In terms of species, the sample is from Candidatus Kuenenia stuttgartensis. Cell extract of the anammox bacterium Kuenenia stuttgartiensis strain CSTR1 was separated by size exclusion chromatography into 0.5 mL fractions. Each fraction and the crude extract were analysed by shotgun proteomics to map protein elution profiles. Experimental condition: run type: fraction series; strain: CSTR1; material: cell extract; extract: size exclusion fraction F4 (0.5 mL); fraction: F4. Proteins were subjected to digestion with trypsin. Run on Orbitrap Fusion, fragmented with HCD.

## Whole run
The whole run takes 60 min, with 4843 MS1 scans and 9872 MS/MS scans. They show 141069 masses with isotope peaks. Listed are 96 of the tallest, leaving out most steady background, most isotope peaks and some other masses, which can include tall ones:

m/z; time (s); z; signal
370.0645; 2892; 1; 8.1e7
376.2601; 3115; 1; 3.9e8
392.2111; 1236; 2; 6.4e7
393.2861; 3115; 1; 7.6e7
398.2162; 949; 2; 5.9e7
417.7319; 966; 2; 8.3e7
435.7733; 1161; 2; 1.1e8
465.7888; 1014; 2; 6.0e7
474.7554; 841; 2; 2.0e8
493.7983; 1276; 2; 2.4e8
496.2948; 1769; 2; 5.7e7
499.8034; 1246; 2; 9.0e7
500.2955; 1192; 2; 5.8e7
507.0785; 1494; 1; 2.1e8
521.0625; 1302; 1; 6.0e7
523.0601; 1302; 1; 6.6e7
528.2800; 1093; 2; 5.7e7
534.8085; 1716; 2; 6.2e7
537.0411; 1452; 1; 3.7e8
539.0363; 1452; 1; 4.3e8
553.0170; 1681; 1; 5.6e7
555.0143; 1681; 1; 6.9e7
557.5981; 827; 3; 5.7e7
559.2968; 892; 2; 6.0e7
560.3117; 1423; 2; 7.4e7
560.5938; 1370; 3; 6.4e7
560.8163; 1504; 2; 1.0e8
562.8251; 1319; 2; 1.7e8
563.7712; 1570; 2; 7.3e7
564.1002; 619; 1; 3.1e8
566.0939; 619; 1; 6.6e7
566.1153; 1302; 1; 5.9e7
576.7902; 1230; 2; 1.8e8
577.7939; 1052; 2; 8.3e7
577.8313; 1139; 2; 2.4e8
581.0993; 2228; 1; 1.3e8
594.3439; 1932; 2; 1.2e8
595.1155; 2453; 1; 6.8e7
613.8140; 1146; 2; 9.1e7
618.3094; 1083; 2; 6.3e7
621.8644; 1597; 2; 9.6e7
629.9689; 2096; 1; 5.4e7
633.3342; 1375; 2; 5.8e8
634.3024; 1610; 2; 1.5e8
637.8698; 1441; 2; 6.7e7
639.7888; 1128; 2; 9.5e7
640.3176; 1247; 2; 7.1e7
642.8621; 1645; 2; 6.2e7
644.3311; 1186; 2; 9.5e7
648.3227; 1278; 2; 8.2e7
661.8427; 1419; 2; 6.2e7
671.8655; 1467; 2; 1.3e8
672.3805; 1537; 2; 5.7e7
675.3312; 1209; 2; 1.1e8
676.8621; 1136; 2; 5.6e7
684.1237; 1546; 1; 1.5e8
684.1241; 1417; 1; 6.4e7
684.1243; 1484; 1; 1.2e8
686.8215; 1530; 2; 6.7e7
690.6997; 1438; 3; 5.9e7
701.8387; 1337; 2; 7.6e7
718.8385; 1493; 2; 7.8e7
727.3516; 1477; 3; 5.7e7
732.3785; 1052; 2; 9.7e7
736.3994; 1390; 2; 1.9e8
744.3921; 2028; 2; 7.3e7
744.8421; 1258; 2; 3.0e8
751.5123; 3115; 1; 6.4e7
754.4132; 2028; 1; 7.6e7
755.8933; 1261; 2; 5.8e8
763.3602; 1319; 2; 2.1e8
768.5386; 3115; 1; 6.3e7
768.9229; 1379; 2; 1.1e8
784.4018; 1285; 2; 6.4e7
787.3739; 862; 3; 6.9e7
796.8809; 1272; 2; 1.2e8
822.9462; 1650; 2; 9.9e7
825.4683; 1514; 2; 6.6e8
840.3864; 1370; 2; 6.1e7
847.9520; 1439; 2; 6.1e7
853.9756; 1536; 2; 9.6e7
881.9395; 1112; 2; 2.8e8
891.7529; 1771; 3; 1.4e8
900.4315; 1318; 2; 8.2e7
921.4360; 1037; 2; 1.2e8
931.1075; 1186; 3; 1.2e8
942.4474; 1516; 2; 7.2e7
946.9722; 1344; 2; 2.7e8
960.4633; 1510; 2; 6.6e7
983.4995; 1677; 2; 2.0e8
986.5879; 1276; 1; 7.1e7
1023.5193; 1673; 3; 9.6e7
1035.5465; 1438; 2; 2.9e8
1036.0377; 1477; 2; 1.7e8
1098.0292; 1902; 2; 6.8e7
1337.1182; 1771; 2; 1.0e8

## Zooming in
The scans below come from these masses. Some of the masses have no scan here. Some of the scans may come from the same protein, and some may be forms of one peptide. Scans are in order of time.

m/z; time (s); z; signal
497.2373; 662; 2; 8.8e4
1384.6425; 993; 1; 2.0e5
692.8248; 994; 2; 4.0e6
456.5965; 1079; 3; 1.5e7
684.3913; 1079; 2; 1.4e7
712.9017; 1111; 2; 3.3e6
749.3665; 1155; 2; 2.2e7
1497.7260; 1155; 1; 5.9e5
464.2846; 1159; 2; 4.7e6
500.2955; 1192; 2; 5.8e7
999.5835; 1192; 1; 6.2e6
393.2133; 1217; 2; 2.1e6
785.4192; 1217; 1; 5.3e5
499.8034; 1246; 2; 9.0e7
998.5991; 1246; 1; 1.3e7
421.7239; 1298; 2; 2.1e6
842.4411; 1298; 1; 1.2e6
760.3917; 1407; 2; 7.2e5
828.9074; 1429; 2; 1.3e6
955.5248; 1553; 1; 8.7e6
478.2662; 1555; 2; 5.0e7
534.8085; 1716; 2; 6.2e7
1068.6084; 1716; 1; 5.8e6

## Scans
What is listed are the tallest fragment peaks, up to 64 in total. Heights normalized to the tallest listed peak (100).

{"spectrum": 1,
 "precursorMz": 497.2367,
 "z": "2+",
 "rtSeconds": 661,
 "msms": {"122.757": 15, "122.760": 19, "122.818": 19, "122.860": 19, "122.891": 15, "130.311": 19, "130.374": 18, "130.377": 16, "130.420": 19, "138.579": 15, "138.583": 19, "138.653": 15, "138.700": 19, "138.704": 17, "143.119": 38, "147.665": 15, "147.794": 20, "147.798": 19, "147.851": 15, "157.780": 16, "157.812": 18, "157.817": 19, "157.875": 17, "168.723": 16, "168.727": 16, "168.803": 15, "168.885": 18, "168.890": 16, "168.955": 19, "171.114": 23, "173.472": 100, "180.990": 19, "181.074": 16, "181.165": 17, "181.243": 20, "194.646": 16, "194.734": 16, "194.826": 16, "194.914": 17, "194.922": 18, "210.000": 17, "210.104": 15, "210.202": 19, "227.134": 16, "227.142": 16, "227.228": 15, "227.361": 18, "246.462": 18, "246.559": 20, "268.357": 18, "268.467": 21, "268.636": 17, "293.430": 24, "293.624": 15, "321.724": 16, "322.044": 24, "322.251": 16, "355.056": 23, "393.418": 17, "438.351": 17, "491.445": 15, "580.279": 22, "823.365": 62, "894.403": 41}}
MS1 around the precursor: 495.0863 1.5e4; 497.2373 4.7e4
Assignment: VANEC[Carbamidomethyl]SVSK 0.30; or other 0.70
Protein: DNA-binding protein HU-alpha (hup, Q1Q4Q2, Kuenenia stuttgartiensis), if the peptide is right
Fragment ions: 143.119 a2; 171.114 b2; 580.279 y5; 823.365 y7; 894.403 y8

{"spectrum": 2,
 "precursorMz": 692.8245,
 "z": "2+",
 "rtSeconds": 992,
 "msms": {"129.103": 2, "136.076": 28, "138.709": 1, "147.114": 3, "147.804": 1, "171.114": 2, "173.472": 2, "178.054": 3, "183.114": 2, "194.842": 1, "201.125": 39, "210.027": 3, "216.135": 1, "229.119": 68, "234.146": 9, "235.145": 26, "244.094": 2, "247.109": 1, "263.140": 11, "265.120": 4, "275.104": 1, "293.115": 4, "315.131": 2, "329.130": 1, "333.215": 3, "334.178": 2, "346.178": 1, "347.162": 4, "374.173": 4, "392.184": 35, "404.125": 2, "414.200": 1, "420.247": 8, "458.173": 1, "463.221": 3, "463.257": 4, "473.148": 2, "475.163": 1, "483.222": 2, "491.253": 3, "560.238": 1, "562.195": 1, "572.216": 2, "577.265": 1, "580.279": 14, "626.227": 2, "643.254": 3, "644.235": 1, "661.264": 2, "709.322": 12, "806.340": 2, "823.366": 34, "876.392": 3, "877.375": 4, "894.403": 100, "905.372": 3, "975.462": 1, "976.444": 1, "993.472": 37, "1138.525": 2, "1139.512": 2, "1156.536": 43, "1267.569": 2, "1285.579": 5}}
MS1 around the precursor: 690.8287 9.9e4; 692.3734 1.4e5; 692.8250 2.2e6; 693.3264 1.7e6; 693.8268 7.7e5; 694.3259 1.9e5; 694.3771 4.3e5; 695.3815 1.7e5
Assignment: VEYVANEC[Carbamidomethyl]SVSK 0.99
Protein: DNA-binding protein HU-alpha (hup, Q1Q4Q2, Kuenenia stuttgartiensis)
Fragment ions: 129.103 y1-H2O; 136.076 imm Y; 147.114 y1; 171.114 internal VA; 201.125 a2; 216.135 y2-H2O; 229.119 b2; 234.146 y2; 235.145 internal YV-CO; 244.094 internal NE; 263.140 internal YV; 265.120 internal EY-CO; 275.104 internal EY-H2O; 293.115 internal EY; 315.131 internal ANE; 333.215 y3; 334.178 internal YVA; 374.173 b3-H2O; 392.184 b3; 404.125 internal NEC[Carbamidomethyl]; 414.200 internal VANE; 420.247 y4; 463.221 internal EYVA; 463.257 a4; 475.163 internal ANEC[Carbamidomethyl]; 491.253 b4; 580.279 y5; 709.322 y6; 806.340 y7-NH3; 823.366 y7; 876.392 y8-H2O; 877.375 y8-NH3; 894.403 y8; 975.462 y9-H2O; 976.444 y9-NH3; 993.472 y9; 1138.525 y10-H2O; 1139.512 y10-NH3; 1156.536 y10; 1267.569 y11-H2O; 1285.579 y11

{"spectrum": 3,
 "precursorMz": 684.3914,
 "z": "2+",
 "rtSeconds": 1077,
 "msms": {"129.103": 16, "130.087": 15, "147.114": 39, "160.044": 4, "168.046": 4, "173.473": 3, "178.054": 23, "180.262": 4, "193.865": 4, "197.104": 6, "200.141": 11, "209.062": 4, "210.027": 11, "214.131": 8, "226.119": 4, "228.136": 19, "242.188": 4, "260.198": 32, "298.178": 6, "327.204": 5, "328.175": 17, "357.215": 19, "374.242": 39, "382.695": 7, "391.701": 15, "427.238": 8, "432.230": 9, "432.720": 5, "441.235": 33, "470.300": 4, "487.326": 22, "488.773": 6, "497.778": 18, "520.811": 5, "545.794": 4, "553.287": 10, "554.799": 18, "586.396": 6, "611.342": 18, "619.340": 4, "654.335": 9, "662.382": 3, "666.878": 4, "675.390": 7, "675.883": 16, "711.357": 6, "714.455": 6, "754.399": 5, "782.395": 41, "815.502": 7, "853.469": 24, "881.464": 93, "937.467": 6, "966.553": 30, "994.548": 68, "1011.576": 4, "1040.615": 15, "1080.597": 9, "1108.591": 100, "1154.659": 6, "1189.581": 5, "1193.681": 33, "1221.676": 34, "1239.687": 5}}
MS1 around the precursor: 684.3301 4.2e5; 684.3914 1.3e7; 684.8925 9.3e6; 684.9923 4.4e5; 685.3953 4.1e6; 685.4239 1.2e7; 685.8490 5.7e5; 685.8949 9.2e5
Assignment: GRNPQTGAVINIK 0.99
Protein: DNA-binding protein HU-alpha (hup, Q1Q4Q2, Kuenenia stuttgartiensis)
Fragment ions: 129.103 y1-H2O; 130.087 y1-NH3; 147.114 y1; 197.104 b2-NH3; 200.141 internal IN-CO; 214.131 b2; 226.119 internal PQ; 228.136 internal IN; 242.188 y2-H2O; 260.198 y2; 327.204 internal VIN; 328.175 b3; 357.215 y3-NH3; 374.242 y3; 382.695 b8-H2O^2; 391.701 b8^2; 432.230 b9-H2O^2; 432.720 b9-NH3^2; 441.235 b9^2; 470.300 y4-NH3; 487.326 y4; 488.773 b10-H2O^2; 497.778 b10^2; 520.811 y10^2; 545.794 b11-H2O^2; 553.287 b5; 554.799 b11^2; 586.396 y5; 611.342 b12^2; 654.335 b6; 675.390 parent-H2O^2; 675.883 parent-NH3^2; 711.357 b7; 714.455 y7; 754.399 a8; 782.395 b8; 815.502 y8; 853.469 a9; 881.464 b9; 966.553 a10; 994.548 b10; 1040.615 y10; 1080.597 a11; 1108.591 b11; 1154.659 y11; 1193.681 a12; 1221.676 b12

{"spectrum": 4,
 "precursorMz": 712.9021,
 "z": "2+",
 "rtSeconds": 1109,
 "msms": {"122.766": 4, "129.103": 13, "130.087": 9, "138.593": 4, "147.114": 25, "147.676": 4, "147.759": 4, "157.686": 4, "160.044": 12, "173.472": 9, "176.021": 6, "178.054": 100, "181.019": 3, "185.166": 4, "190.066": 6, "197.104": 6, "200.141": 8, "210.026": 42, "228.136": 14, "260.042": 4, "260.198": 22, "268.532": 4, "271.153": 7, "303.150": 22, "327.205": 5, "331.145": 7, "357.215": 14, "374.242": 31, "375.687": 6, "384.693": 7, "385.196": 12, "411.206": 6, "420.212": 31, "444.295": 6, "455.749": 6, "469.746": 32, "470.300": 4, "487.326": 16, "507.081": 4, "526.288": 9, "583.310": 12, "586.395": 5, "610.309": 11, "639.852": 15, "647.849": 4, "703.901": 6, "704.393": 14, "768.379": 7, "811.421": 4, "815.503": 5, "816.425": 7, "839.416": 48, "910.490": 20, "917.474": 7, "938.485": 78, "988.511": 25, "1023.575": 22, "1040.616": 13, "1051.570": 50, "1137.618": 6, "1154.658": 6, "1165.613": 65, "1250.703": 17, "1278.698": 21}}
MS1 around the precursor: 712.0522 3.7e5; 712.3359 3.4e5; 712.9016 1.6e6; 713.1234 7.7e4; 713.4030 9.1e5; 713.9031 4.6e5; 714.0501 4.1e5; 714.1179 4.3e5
Against scan 3, this peptide measures about 57.02 Da heavier. The peaks in common include scan 3's y1, y2, y3, y4, y5, y8, y10 and y11. Moved by the same mass: scan 3's b2 to 271.153, b3 to 385.196, b5 to 610.309, b7 to 768.379, b8 to 839.416.
Assignment: [Carbamidomethyl]-GRNPQTGAVINIK 0.60; or other 0.40
Protein: DNA-binding protein HU-alpha (hup, Q1Q4Q2, Kuenenia stuttgartiensis), if the peptide is right
Fragment ions: 129.103 y1-H2O; 130.087 y1-NH3; 147.114 y1; 200.141 internal IN-CO; 228.136 internal IN; 260.198 y2; 271.153 b2; 327.205 internal VIN; 357.215 y3-NH3; 374.242 y3; 375.687 b7-H2O^2; 384.693 b7^2; 385.196 b3; 411.206 b8-H2O^2; 420.212 b8^2; 469.746 b9^2; 470.300 y4-NH3; 487.326 y4; 526.288 b10^2; 583.310 b11^2; 586.395 y5; 610.309 b5; 639.852 b12^2; 703.901 parent-H2O^2; 704.393 parent-NH3^2; 768.379 b7; 811.421 a8; 815.503 y8; 839.416 b8; 910.490 a9; 938.485 b9; 1023.575 a10; 1040.616 y10; 1051.570 b10; 1137.618 a11; 1154.658 y11; 1165.613 b11; 1250.703 a12; 1278.698 b12

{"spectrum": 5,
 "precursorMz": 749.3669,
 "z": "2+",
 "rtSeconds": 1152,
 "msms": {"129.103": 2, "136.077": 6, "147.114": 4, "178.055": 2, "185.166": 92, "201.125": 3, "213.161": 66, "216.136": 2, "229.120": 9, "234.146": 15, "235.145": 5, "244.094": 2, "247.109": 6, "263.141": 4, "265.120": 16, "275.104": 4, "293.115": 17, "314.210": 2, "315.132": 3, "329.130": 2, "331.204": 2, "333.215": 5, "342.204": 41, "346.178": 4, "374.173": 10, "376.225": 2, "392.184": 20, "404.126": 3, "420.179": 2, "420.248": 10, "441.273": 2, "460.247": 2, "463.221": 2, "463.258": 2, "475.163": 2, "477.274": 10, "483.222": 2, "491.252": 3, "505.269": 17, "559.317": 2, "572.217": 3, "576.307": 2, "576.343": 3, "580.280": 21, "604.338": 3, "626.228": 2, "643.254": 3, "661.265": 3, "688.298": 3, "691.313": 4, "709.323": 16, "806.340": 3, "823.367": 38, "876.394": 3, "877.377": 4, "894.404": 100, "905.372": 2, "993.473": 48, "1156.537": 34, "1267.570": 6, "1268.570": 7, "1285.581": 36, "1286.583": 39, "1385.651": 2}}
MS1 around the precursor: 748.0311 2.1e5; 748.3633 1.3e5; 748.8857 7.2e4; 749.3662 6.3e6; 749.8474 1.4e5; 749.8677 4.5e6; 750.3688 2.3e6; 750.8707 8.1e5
Against scan 2, the neutral mass is about 113.08 Da heavier. Recurring here: that scan's y4, y5, y6, y7, y8, y9, y10 and y11. Moved by the same mass: that scan's b2 to 342.204 (b3 here), b3 to 505.269 (b4 here), b4 to 604.338 (b5 here).
Assignment: LVEYVANEC[Carbamidomethyl]SVSK 0.99
Protein: DNA-binding protein HU-alpha (hup, Q1Q4Q2, Kuenenia stuttgartiensis)
Fragment ions: 129.103 y1-H2O; 136.077 imm Y; 147.114 y1; 185.166 a2; 201.125 internal VE-CO; 213.161 b2; 216.136 y2-H2O; 229.120 internal VE; 234.146 y2; 235.145 internal YV-CO; 244.094 internal NE; 263.141 internal YV; 265.120 internal EY-CO; 275.104 internal EY-H2O; 293.115 internal EY; 314.210 a3; 315.132 internal ANE; 333.215 y3; 342.204 b3; 374.173 internal VEY-H2O; 392.184 internal VEY; 404.126 internal NEC[Carbamidomethyl]; 420.248 y4; 463.221 internal EYVA; 475.163 internal ANEC[Carbamidomethyl]; 477.274 a4; 491.252 internal VEYV; 505.269 b4; 576.343 a5; 580.280 y5; 604.338 b5; 691.313 y6-H2O; 709.323 y6; 806.340 y7-NH3; 823.367 y7; 876.394 y8-H2O; 877.377 y8-NH3; 894.404 y8; 993.473 y9; 1156.537 y10; 1267.570 y11-H2O; 1268.570 y11-H2O+i; 1285.581 y11; 1286.583 y11+i

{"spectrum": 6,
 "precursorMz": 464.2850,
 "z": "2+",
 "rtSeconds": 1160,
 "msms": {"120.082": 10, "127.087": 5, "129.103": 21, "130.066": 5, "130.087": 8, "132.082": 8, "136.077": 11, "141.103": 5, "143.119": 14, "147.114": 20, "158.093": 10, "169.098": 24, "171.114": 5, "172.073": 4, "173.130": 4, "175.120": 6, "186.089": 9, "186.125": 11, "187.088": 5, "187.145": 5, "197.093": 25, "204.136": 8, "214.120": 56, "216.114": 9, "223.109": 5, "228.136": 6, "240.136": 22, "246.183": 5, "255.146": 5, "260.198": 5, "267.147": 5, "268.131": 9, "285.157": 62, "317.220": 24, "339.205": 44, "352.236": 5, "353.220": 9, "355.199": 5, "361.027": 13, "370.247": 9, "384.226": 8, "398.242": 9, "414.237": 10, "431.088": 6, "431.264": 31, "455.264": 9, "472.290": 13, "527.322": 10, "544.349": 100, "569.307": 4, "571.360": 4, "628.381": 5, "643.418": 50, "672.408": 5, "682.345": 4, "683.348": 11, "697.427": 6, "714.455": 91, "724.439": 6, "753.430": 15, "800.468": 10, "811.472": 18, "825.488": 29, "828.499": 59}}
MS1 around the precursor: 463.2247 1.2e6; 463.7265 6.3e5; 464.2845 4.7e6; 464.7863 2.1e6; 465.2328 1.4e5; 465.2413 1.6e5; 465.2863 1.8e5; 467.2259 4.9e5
Assignment: VNAVLNGIK 0.99
Protein: DNA-binding protein HU-alpha (hup, Q1Q4Q2, Kuenenia stuttgartiensis)
Fragment ions: 129.103 y1-H2O; 130.087 y1-NH3; 143.119 internal AV-CO; 147.114 y1; 158.093 internal NA-CO; 171.114 internal AV; 172.073 internal NG; 186.089 internal NA; 186.125 a2; 197.093 b2-NH3; 214.120 b2; 228.136 internal LN; 260.198 y2; 267.147 b3-H2O; 268.131 b3-NH3; 285.157 b3; 317.220 y3; 384.226 b4; 398.242 internal NAVL; 414.237 y4-NH3; 431.264 y4; 527.322 y5-NH3; 544.349 y5; 643.418 y6; 697.427 y7-NH3; 714.455 y7; 811.472 y8-NH3; 828.499 y8

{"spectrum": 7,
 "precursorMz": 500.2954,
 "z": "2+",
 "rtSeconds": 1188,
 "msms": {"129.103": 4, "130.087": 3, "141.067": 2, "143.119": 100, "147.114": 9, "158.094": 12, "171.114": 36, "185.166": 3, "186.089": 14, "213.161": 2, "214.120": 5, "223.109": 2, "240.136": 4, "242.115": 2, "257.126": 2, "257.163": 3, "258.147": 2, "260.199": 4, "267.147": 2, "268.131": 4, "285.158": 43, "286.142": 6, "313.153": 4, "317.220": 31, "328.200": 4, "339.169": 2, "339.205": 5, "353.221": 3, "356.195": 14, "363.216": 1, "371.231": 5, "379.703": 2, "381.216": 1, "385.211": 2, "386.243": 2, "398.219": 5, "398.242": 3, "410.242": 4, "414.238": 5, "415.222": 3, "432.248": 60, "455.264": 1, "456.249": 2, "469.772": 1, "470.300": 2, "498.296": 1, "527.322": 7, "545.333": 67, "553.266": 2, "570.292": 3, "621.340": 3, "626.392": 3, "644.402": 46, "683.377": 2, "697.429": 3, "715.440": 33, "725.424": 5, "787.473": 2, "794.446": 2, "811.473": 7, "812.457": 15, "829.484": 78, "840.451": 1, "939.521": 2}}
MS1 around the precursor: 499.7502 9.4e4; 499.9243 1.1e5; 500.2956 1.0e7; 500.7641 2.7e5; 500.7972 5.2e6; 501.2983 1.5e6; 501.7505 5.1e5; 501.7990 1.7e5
Compared with scan 6, this peptide measures about 72.02 Da heavier. Recurring here: scan 6's y1, y2 and y3. Shifted by that mass: that scan's y6 to 715.440 (y7 here).
Assignment: AVNAVLN[Deamidated]GIK 0.99
Protein: DNA-binding protein HU-alpha (hup, Q1Q4Q2, Kuenenia stuttgartiensis)
Fragment ions: 129.103 y1-H2O; 130.087 y1-NH3; 143.119 a2; 147.114 y1; 158.094 internal NA-CO; 171.114 b2; 185.166 internal VL-CO; 186.089 internal NA; 213.161 internal VL; 214.120 internal VN; 257.163 a3; 260.199 y2; 267.147 b3-H2O; 268.131 b3-NH3; 285.158 b3; 286.142 internal LN[Deamidated]G; 317.220 y3; 328.200 a4; 339.169 b4-NH3; 356.195 b4; 385.211 internal VLN[Deamidated]G; 398.242 internal NAVL; 414.238 y4-H2O; 415.222 y4-NH3; 432.248 y4; 455.264 b5; 545.333 y5; 644.402 y6; 683.377 b7; 715.440 y7; 812.457 y8-NH3; 829.484 y8

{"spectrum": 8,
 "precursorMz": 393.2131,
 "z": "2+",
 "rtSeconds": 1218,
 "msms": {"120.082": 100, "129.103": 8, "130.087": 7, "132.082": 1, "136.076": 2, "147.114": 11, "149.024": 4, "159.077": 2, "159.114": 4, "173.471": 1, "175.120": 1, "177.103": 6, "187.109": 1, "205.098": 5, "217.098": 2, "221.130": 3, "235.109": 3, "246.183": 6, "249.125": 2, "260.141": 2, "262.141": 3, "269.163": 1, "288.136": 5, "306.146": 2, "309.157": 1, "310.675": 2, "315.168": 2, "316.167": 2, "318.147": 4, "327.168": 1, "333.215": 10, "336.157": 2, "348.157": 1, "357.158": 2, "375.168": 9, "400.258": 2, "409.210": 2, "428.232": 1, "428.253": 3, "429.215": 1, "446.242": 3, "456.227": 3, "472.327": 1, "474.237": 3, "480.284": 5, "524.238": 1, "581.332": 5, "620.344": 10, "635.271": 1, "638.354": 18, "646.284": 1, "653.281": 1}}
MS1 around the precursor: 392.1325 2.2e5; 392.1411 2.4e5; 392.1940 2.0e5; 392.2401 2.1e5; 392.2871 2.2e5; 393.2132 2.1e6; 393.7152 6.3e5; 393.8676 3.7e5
Assignment: FGTFSVK 0.99
Protein: DNA-binding protein HU-alpha (hup, Q1Q4Q2, Kuenenia stuttgartiensis)
Fragment ions: 120.082 imm F; 129.103 y1-H2O; 130.087 y1-NH3; 147.114 y1; 159.077 internal GT; 159.114 internal SV-CO; 177.103 a2; 187.109 internal SV; 205.098 b2; 217.098 internal FS-H2O; 221.130 internal TF-CO; 235.109 internal FS; 246.183 y2; 249.125 internal TF; 288.136 b3-H2O; 306.146 b3; 310.675 y6-H2O^2; 318.147 internal TFS-H2O; 333.215 y3; 336.157 internal TFS; 480.284 y4; 581.332 y5; 620.344 y6-H2O; 638.354 y6

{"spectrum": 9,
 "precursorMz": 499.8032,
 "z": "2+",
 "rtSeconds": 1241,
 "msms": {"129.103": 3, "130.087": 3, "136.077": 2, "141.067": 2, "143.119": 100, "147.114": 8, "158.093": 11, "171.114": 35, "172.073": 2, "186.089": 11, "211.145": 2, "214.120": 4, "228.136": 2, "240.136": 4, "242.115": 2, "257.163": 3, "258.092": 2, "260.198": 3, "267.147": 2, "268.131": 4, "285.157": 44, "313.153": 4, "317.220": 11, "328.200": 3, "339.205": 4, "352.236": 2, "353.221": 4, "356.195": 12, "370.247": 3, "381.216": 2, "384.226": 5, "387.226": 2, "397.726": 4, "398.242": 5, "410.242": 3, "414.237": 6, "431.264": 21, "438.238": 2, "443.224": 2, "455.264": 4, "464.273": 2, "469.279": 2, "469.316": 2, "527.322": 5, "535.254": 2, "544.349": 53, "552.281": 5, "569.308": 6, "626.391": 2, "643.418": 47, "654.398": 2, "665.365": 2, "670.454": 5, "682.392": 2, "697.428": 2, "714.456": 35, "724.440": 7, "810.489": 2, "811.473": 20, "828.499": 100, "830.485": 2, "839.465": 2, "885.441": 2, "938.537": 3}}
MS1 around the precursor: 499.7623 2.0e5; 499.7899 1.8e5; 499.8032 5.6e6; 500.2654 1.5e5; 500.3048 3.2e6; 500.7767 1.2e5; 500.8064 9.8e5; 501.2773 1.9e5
Relative to scan 7, this peptide measures about 0.98 Da lighter. The peaks in common include that scan's b2, b3, b4, b5, y1, y2 and y3. Moved by the same mass: scan 7's b7 to 682.392, y4 to 431.264, y5 to 544.349, y6 to 643.418, y7 to 714.456.
Assignment: AVNAVLNGIK 0.99
Protein: DNA-binding protein HU-alpha (hup, Q1Q4Q2, Kuenenia stuttgartiensis)
Fragment ions: 129.103 y1-H2O; 130.087 y1-NH3; 143.119 a2; 147.114 y1; 158.093 internal NA-CO; 171.114 b2; 172.073 internal NG; 186.089 internal NA; 214.120 internal VN; 228.136 internal LN; 257.163 a3; 260.198 y2; 267.147 b3-H2O; 268.131 b3-NH3; 285.157 b3; 317.220 y3; 328.200 a4; 356.195 b4; 384.226 internal VNAV; 398.242 internal NAVL; 414.237 y4-NH3; 431.264 y4; 438.238 b5-NH3; 455.264 b5; 527.322 y5-NH3; 544.349 y5; 626.391 y6-NH3; 643.418 y6; 654.398 a7; 665.365 b7-NH3; 682.392 b7; 697.428 y7-NH3; 714.456 y7; 811.473 y8-NH3; 828.499 y8

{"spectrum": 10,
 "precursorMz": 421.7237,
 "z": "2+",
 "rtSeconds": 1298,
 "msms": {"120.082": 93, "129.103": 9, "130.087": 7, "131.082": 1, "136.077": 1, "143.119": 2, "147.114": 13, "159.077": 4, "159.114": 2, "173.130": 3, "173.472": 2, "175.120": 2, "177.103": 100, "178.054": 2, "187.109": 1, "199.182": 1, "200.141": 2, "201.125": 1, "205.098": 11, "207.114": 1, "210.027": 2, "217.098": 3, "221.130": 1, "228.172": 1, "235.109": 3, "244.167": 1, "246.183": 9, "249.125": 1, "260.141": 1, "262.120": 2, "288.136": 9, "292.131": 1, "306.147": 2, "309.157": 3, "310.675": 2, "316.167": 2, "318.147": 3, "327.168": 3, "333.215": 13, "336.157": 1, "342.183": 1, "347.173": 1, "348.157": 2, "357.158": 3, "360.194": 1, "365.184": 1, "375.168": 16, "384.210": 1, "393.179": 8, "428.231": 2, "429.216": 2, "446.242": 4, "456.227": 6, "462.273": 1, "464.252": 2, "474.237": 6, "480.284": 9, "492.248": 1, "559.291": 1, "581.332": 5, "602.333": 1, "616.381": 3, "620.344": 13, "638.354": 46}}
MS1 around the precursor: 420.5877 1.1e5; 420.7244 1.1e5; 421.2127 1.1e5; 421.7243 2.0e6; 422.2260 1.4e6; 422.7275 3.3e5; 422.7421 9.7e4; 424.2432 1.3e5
Relative to scan 8, this peptide measures about 57.02 Da heavier. Recurring here: that scan's y1, y2, y3, y4, y5 and y6. Shifted by that mass: scan 8's b2 to 262.120 (b3 here).
Assignment: GFGTFSVK 0.99
Protein: DNA-binding protein HU-alpha (hup, Q1Q4Q2, Kuenenia stuttgartiensis)
Fragment ions: 120.082 imm F; 129.103 y1-H2O; 130.087 y1-NH3; 131.082 internal GT-CO; 147.114 y1; 159.077 internal GT; 159.114 internal SV-CO; 177.103 a2; 187.109 internal SV; 205.098 b2; 207.114 internal FS-CO; 217.098 internal FS-H2O; 221.130 internal TF-CO; 228.172 y2-H2O; 235.109 internal FS; 246.183 y2; 249.125 internal TF; 262.120 b3; 288.136 internal FGT-H2O; 306.147 internal FGT; 310.675 y6-H2O^2; 318.147 internal TFS-H2O; 333.215 y3; 336.157 internal TFS; 384.210 y7-H2O^2; 393.179 internal GTFS; 462.273 y4-H2O; 480.284 y4; 581.332 y5; 620.344 y6-H2O; 638.354 y6

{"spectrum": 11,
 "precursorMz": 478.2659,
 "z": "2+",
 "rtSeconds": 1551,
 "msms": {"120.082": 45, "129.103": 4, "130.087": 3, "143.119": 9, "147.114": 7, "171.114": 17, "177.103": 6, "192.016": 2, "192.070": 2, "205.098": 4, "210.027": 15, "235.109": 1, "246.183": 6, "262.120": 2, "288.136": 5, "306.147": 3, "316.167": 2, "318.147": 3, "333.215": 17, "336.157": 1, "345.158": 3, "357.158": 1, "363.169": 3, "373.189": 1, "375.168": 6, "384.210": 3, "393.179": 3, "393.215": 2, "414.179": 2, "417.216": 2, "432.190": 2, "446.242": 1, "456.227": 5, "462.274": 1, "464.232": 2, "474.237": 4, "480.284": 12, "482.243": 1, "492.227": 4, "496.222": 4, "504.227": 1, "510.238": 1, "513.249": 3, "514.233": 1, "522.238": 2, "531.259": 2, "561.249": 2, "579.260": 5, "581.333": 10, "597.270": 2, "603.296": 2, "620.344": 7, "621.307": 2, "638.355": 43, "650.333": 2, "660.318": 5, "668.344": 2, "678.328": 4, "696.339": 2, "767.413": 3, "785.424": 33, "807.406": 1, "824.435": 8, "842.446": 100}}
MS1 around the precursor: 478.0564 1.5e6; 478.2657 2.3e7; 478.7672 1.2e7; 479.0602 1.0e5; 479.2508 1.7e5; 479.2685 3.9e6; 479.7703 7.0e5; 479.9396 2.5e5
Relative to scan 10, the neutral mass is about 113.08 Da heavier. Recurring here: that scan's y1, y2, y3, y4, y5 and y6.
Assignment: IGFGTFSVK 0.99
Protein: DNA-binding protein HU-alpha (hup, Q1Q4Q2, Kuenenia stuttgartiensis)
Fragment ions: 120.082 imm F; 129.103 y1-H2O; 130.087 y1-NH3; 143.119 a2; 147.114 y1; 171.114 b2; 177.103 internal GF-CO; 205.098 internal GF; 235.109 internal FS; 246.183 y2; 262.120 internal GFG; 288.136 internal FGT-H2O; 306.147 internal FGT; 318.147 internal TFS-H2O; 333.215 y3; 336.157 internal TFS; 363.169 internal GFGT; 384.210 y7-H2O^2; 393.179 internal GTFS; 393.215 y7^2; 462.274 y4-H2O; 480.284 y4; 581.333 y5; 620.344 y6-H2O; 638.355 y6; 767.413 y7-H2O; 785.424 y7; 824.435 y8-H2O; 842.446 y8

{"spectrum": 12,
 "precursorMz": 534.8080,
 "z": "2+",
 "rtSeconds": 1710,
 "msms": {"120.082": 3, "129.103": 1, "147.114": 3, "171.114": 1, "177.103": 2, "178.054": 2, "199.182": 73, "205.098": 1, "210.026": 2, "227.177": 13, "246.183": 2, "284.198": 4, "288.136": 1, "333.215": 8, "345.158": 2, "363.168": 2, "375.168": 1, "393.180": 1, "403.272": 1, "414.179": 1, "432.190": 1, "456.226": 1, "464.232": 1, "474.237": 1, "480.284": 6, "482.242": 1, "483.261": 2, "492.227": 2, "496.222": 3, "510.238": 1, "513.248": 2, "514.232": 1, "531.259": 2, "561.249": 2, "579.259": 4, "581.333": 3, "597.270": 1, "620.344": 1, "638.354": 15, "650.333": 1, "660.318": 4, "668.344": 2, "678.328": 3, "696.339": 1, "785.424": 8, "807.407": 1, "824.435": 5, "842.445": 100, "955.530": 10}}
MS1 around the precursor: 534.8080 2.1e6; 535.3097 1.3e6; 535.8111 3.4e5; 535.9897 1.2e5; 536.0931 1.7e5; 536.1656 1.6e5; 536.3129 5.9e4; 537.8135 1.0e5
Against scan 11, the neutral mass is about 113.08 Da heavier. Shared peaks include that scan's y1, y2, y3, y4, y5, y6, y7 and y8. Shifted by that mass: that scan's b2 to 284.198 (b3 here).
Assignment: LIGFGTFSVK 0.99
Protein: DNA-binding protein HU-alpha (hup, Q1Q4Q2, Kuenenia stuttgartiensis)
Fragment ions: 120.082 imm F; 129.103 y1-H2O; 147.114 y1; 171.114 internal IG; 177.103 internal GF-CO; 199.182 a2; 205.098 internal GF; 227.177 b2; 246.183 y2; 284.198 b3; 333.215 y3; 363.168 internal GFGT; 393.180 internal GTFS; 480.284 y4; 581.333 y5; 620.344 y6-H2O; 638.354 y6; 785.424 y7; 824.435 y8-H2O; 842.445 y8; 955.530 y9

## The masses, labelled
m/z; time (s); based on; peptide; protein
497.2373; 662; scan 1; VANEC[Carbamidomethyl]SVSK (only a guess); hup, if the peptide is right
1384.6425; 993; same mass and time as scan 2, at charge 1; VEYVANEC[Carbamidomethyl]SVSK; hup
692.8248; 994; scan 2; VEYVANEC[Carbamidomethyl]SVSK; hup
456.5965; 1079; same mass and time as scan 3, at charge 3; GRNPQTGAVINIK; hup
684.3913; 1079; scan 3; GRNPQTGAVINIK; hup
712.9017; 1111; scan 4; [Carbamidomethyl]-GRNPQTGAVINIK (uncertain); hup, if the peptide is right
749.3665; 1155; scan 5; LVEYVANEC[Carbamidomethyl]SVSK; hup
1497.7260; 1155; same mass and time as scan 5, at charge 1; LVEYVANEC[Carbamidomethyl]SVSK; hup
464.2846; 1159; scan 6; VNAVLNGIK; hup
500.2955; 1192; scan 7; AVNAVLN[Deamidated]GIK; hup
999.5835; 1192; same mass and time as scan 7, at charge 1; AVNAVLN[Deamidated]GIK; hup
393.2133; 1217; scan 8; FGTFSVK; hup
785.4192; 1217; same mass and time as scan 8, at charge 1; FGTFSVK; hup
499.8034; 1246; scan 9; AVNAVLNGIK; hup
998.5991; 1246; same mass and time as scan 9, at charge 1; AVNAVLNGIK; hup
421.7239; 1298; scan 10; GFGTFSVK; hup
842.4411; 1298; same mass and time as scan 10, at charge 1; GFGTFSVK; hup
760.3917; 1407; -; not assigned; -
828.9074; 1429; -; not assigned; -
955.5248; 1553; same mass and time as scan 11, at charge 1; IGFGTFSVK; hup
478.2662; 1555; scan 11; IGFGTFSVK; hup
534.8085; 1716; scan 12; LIGFGTFSVK; hup
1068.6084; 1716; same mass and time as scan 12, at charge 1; LIGFGTFSVK; hup

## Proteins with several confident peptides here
- Scans 2, 3, 5, 6, 7, 8, 9, 10, 11 and 12: 9 peptides of DNA-binding protein HU-alpha (hup, Q1Q4Q2, Kuenenia stuttgartiensis). These scans cover residues 6-18, 24-33, 44-53 and 60-72 of its 103 residues. Scans 1 and 4 may belong here too.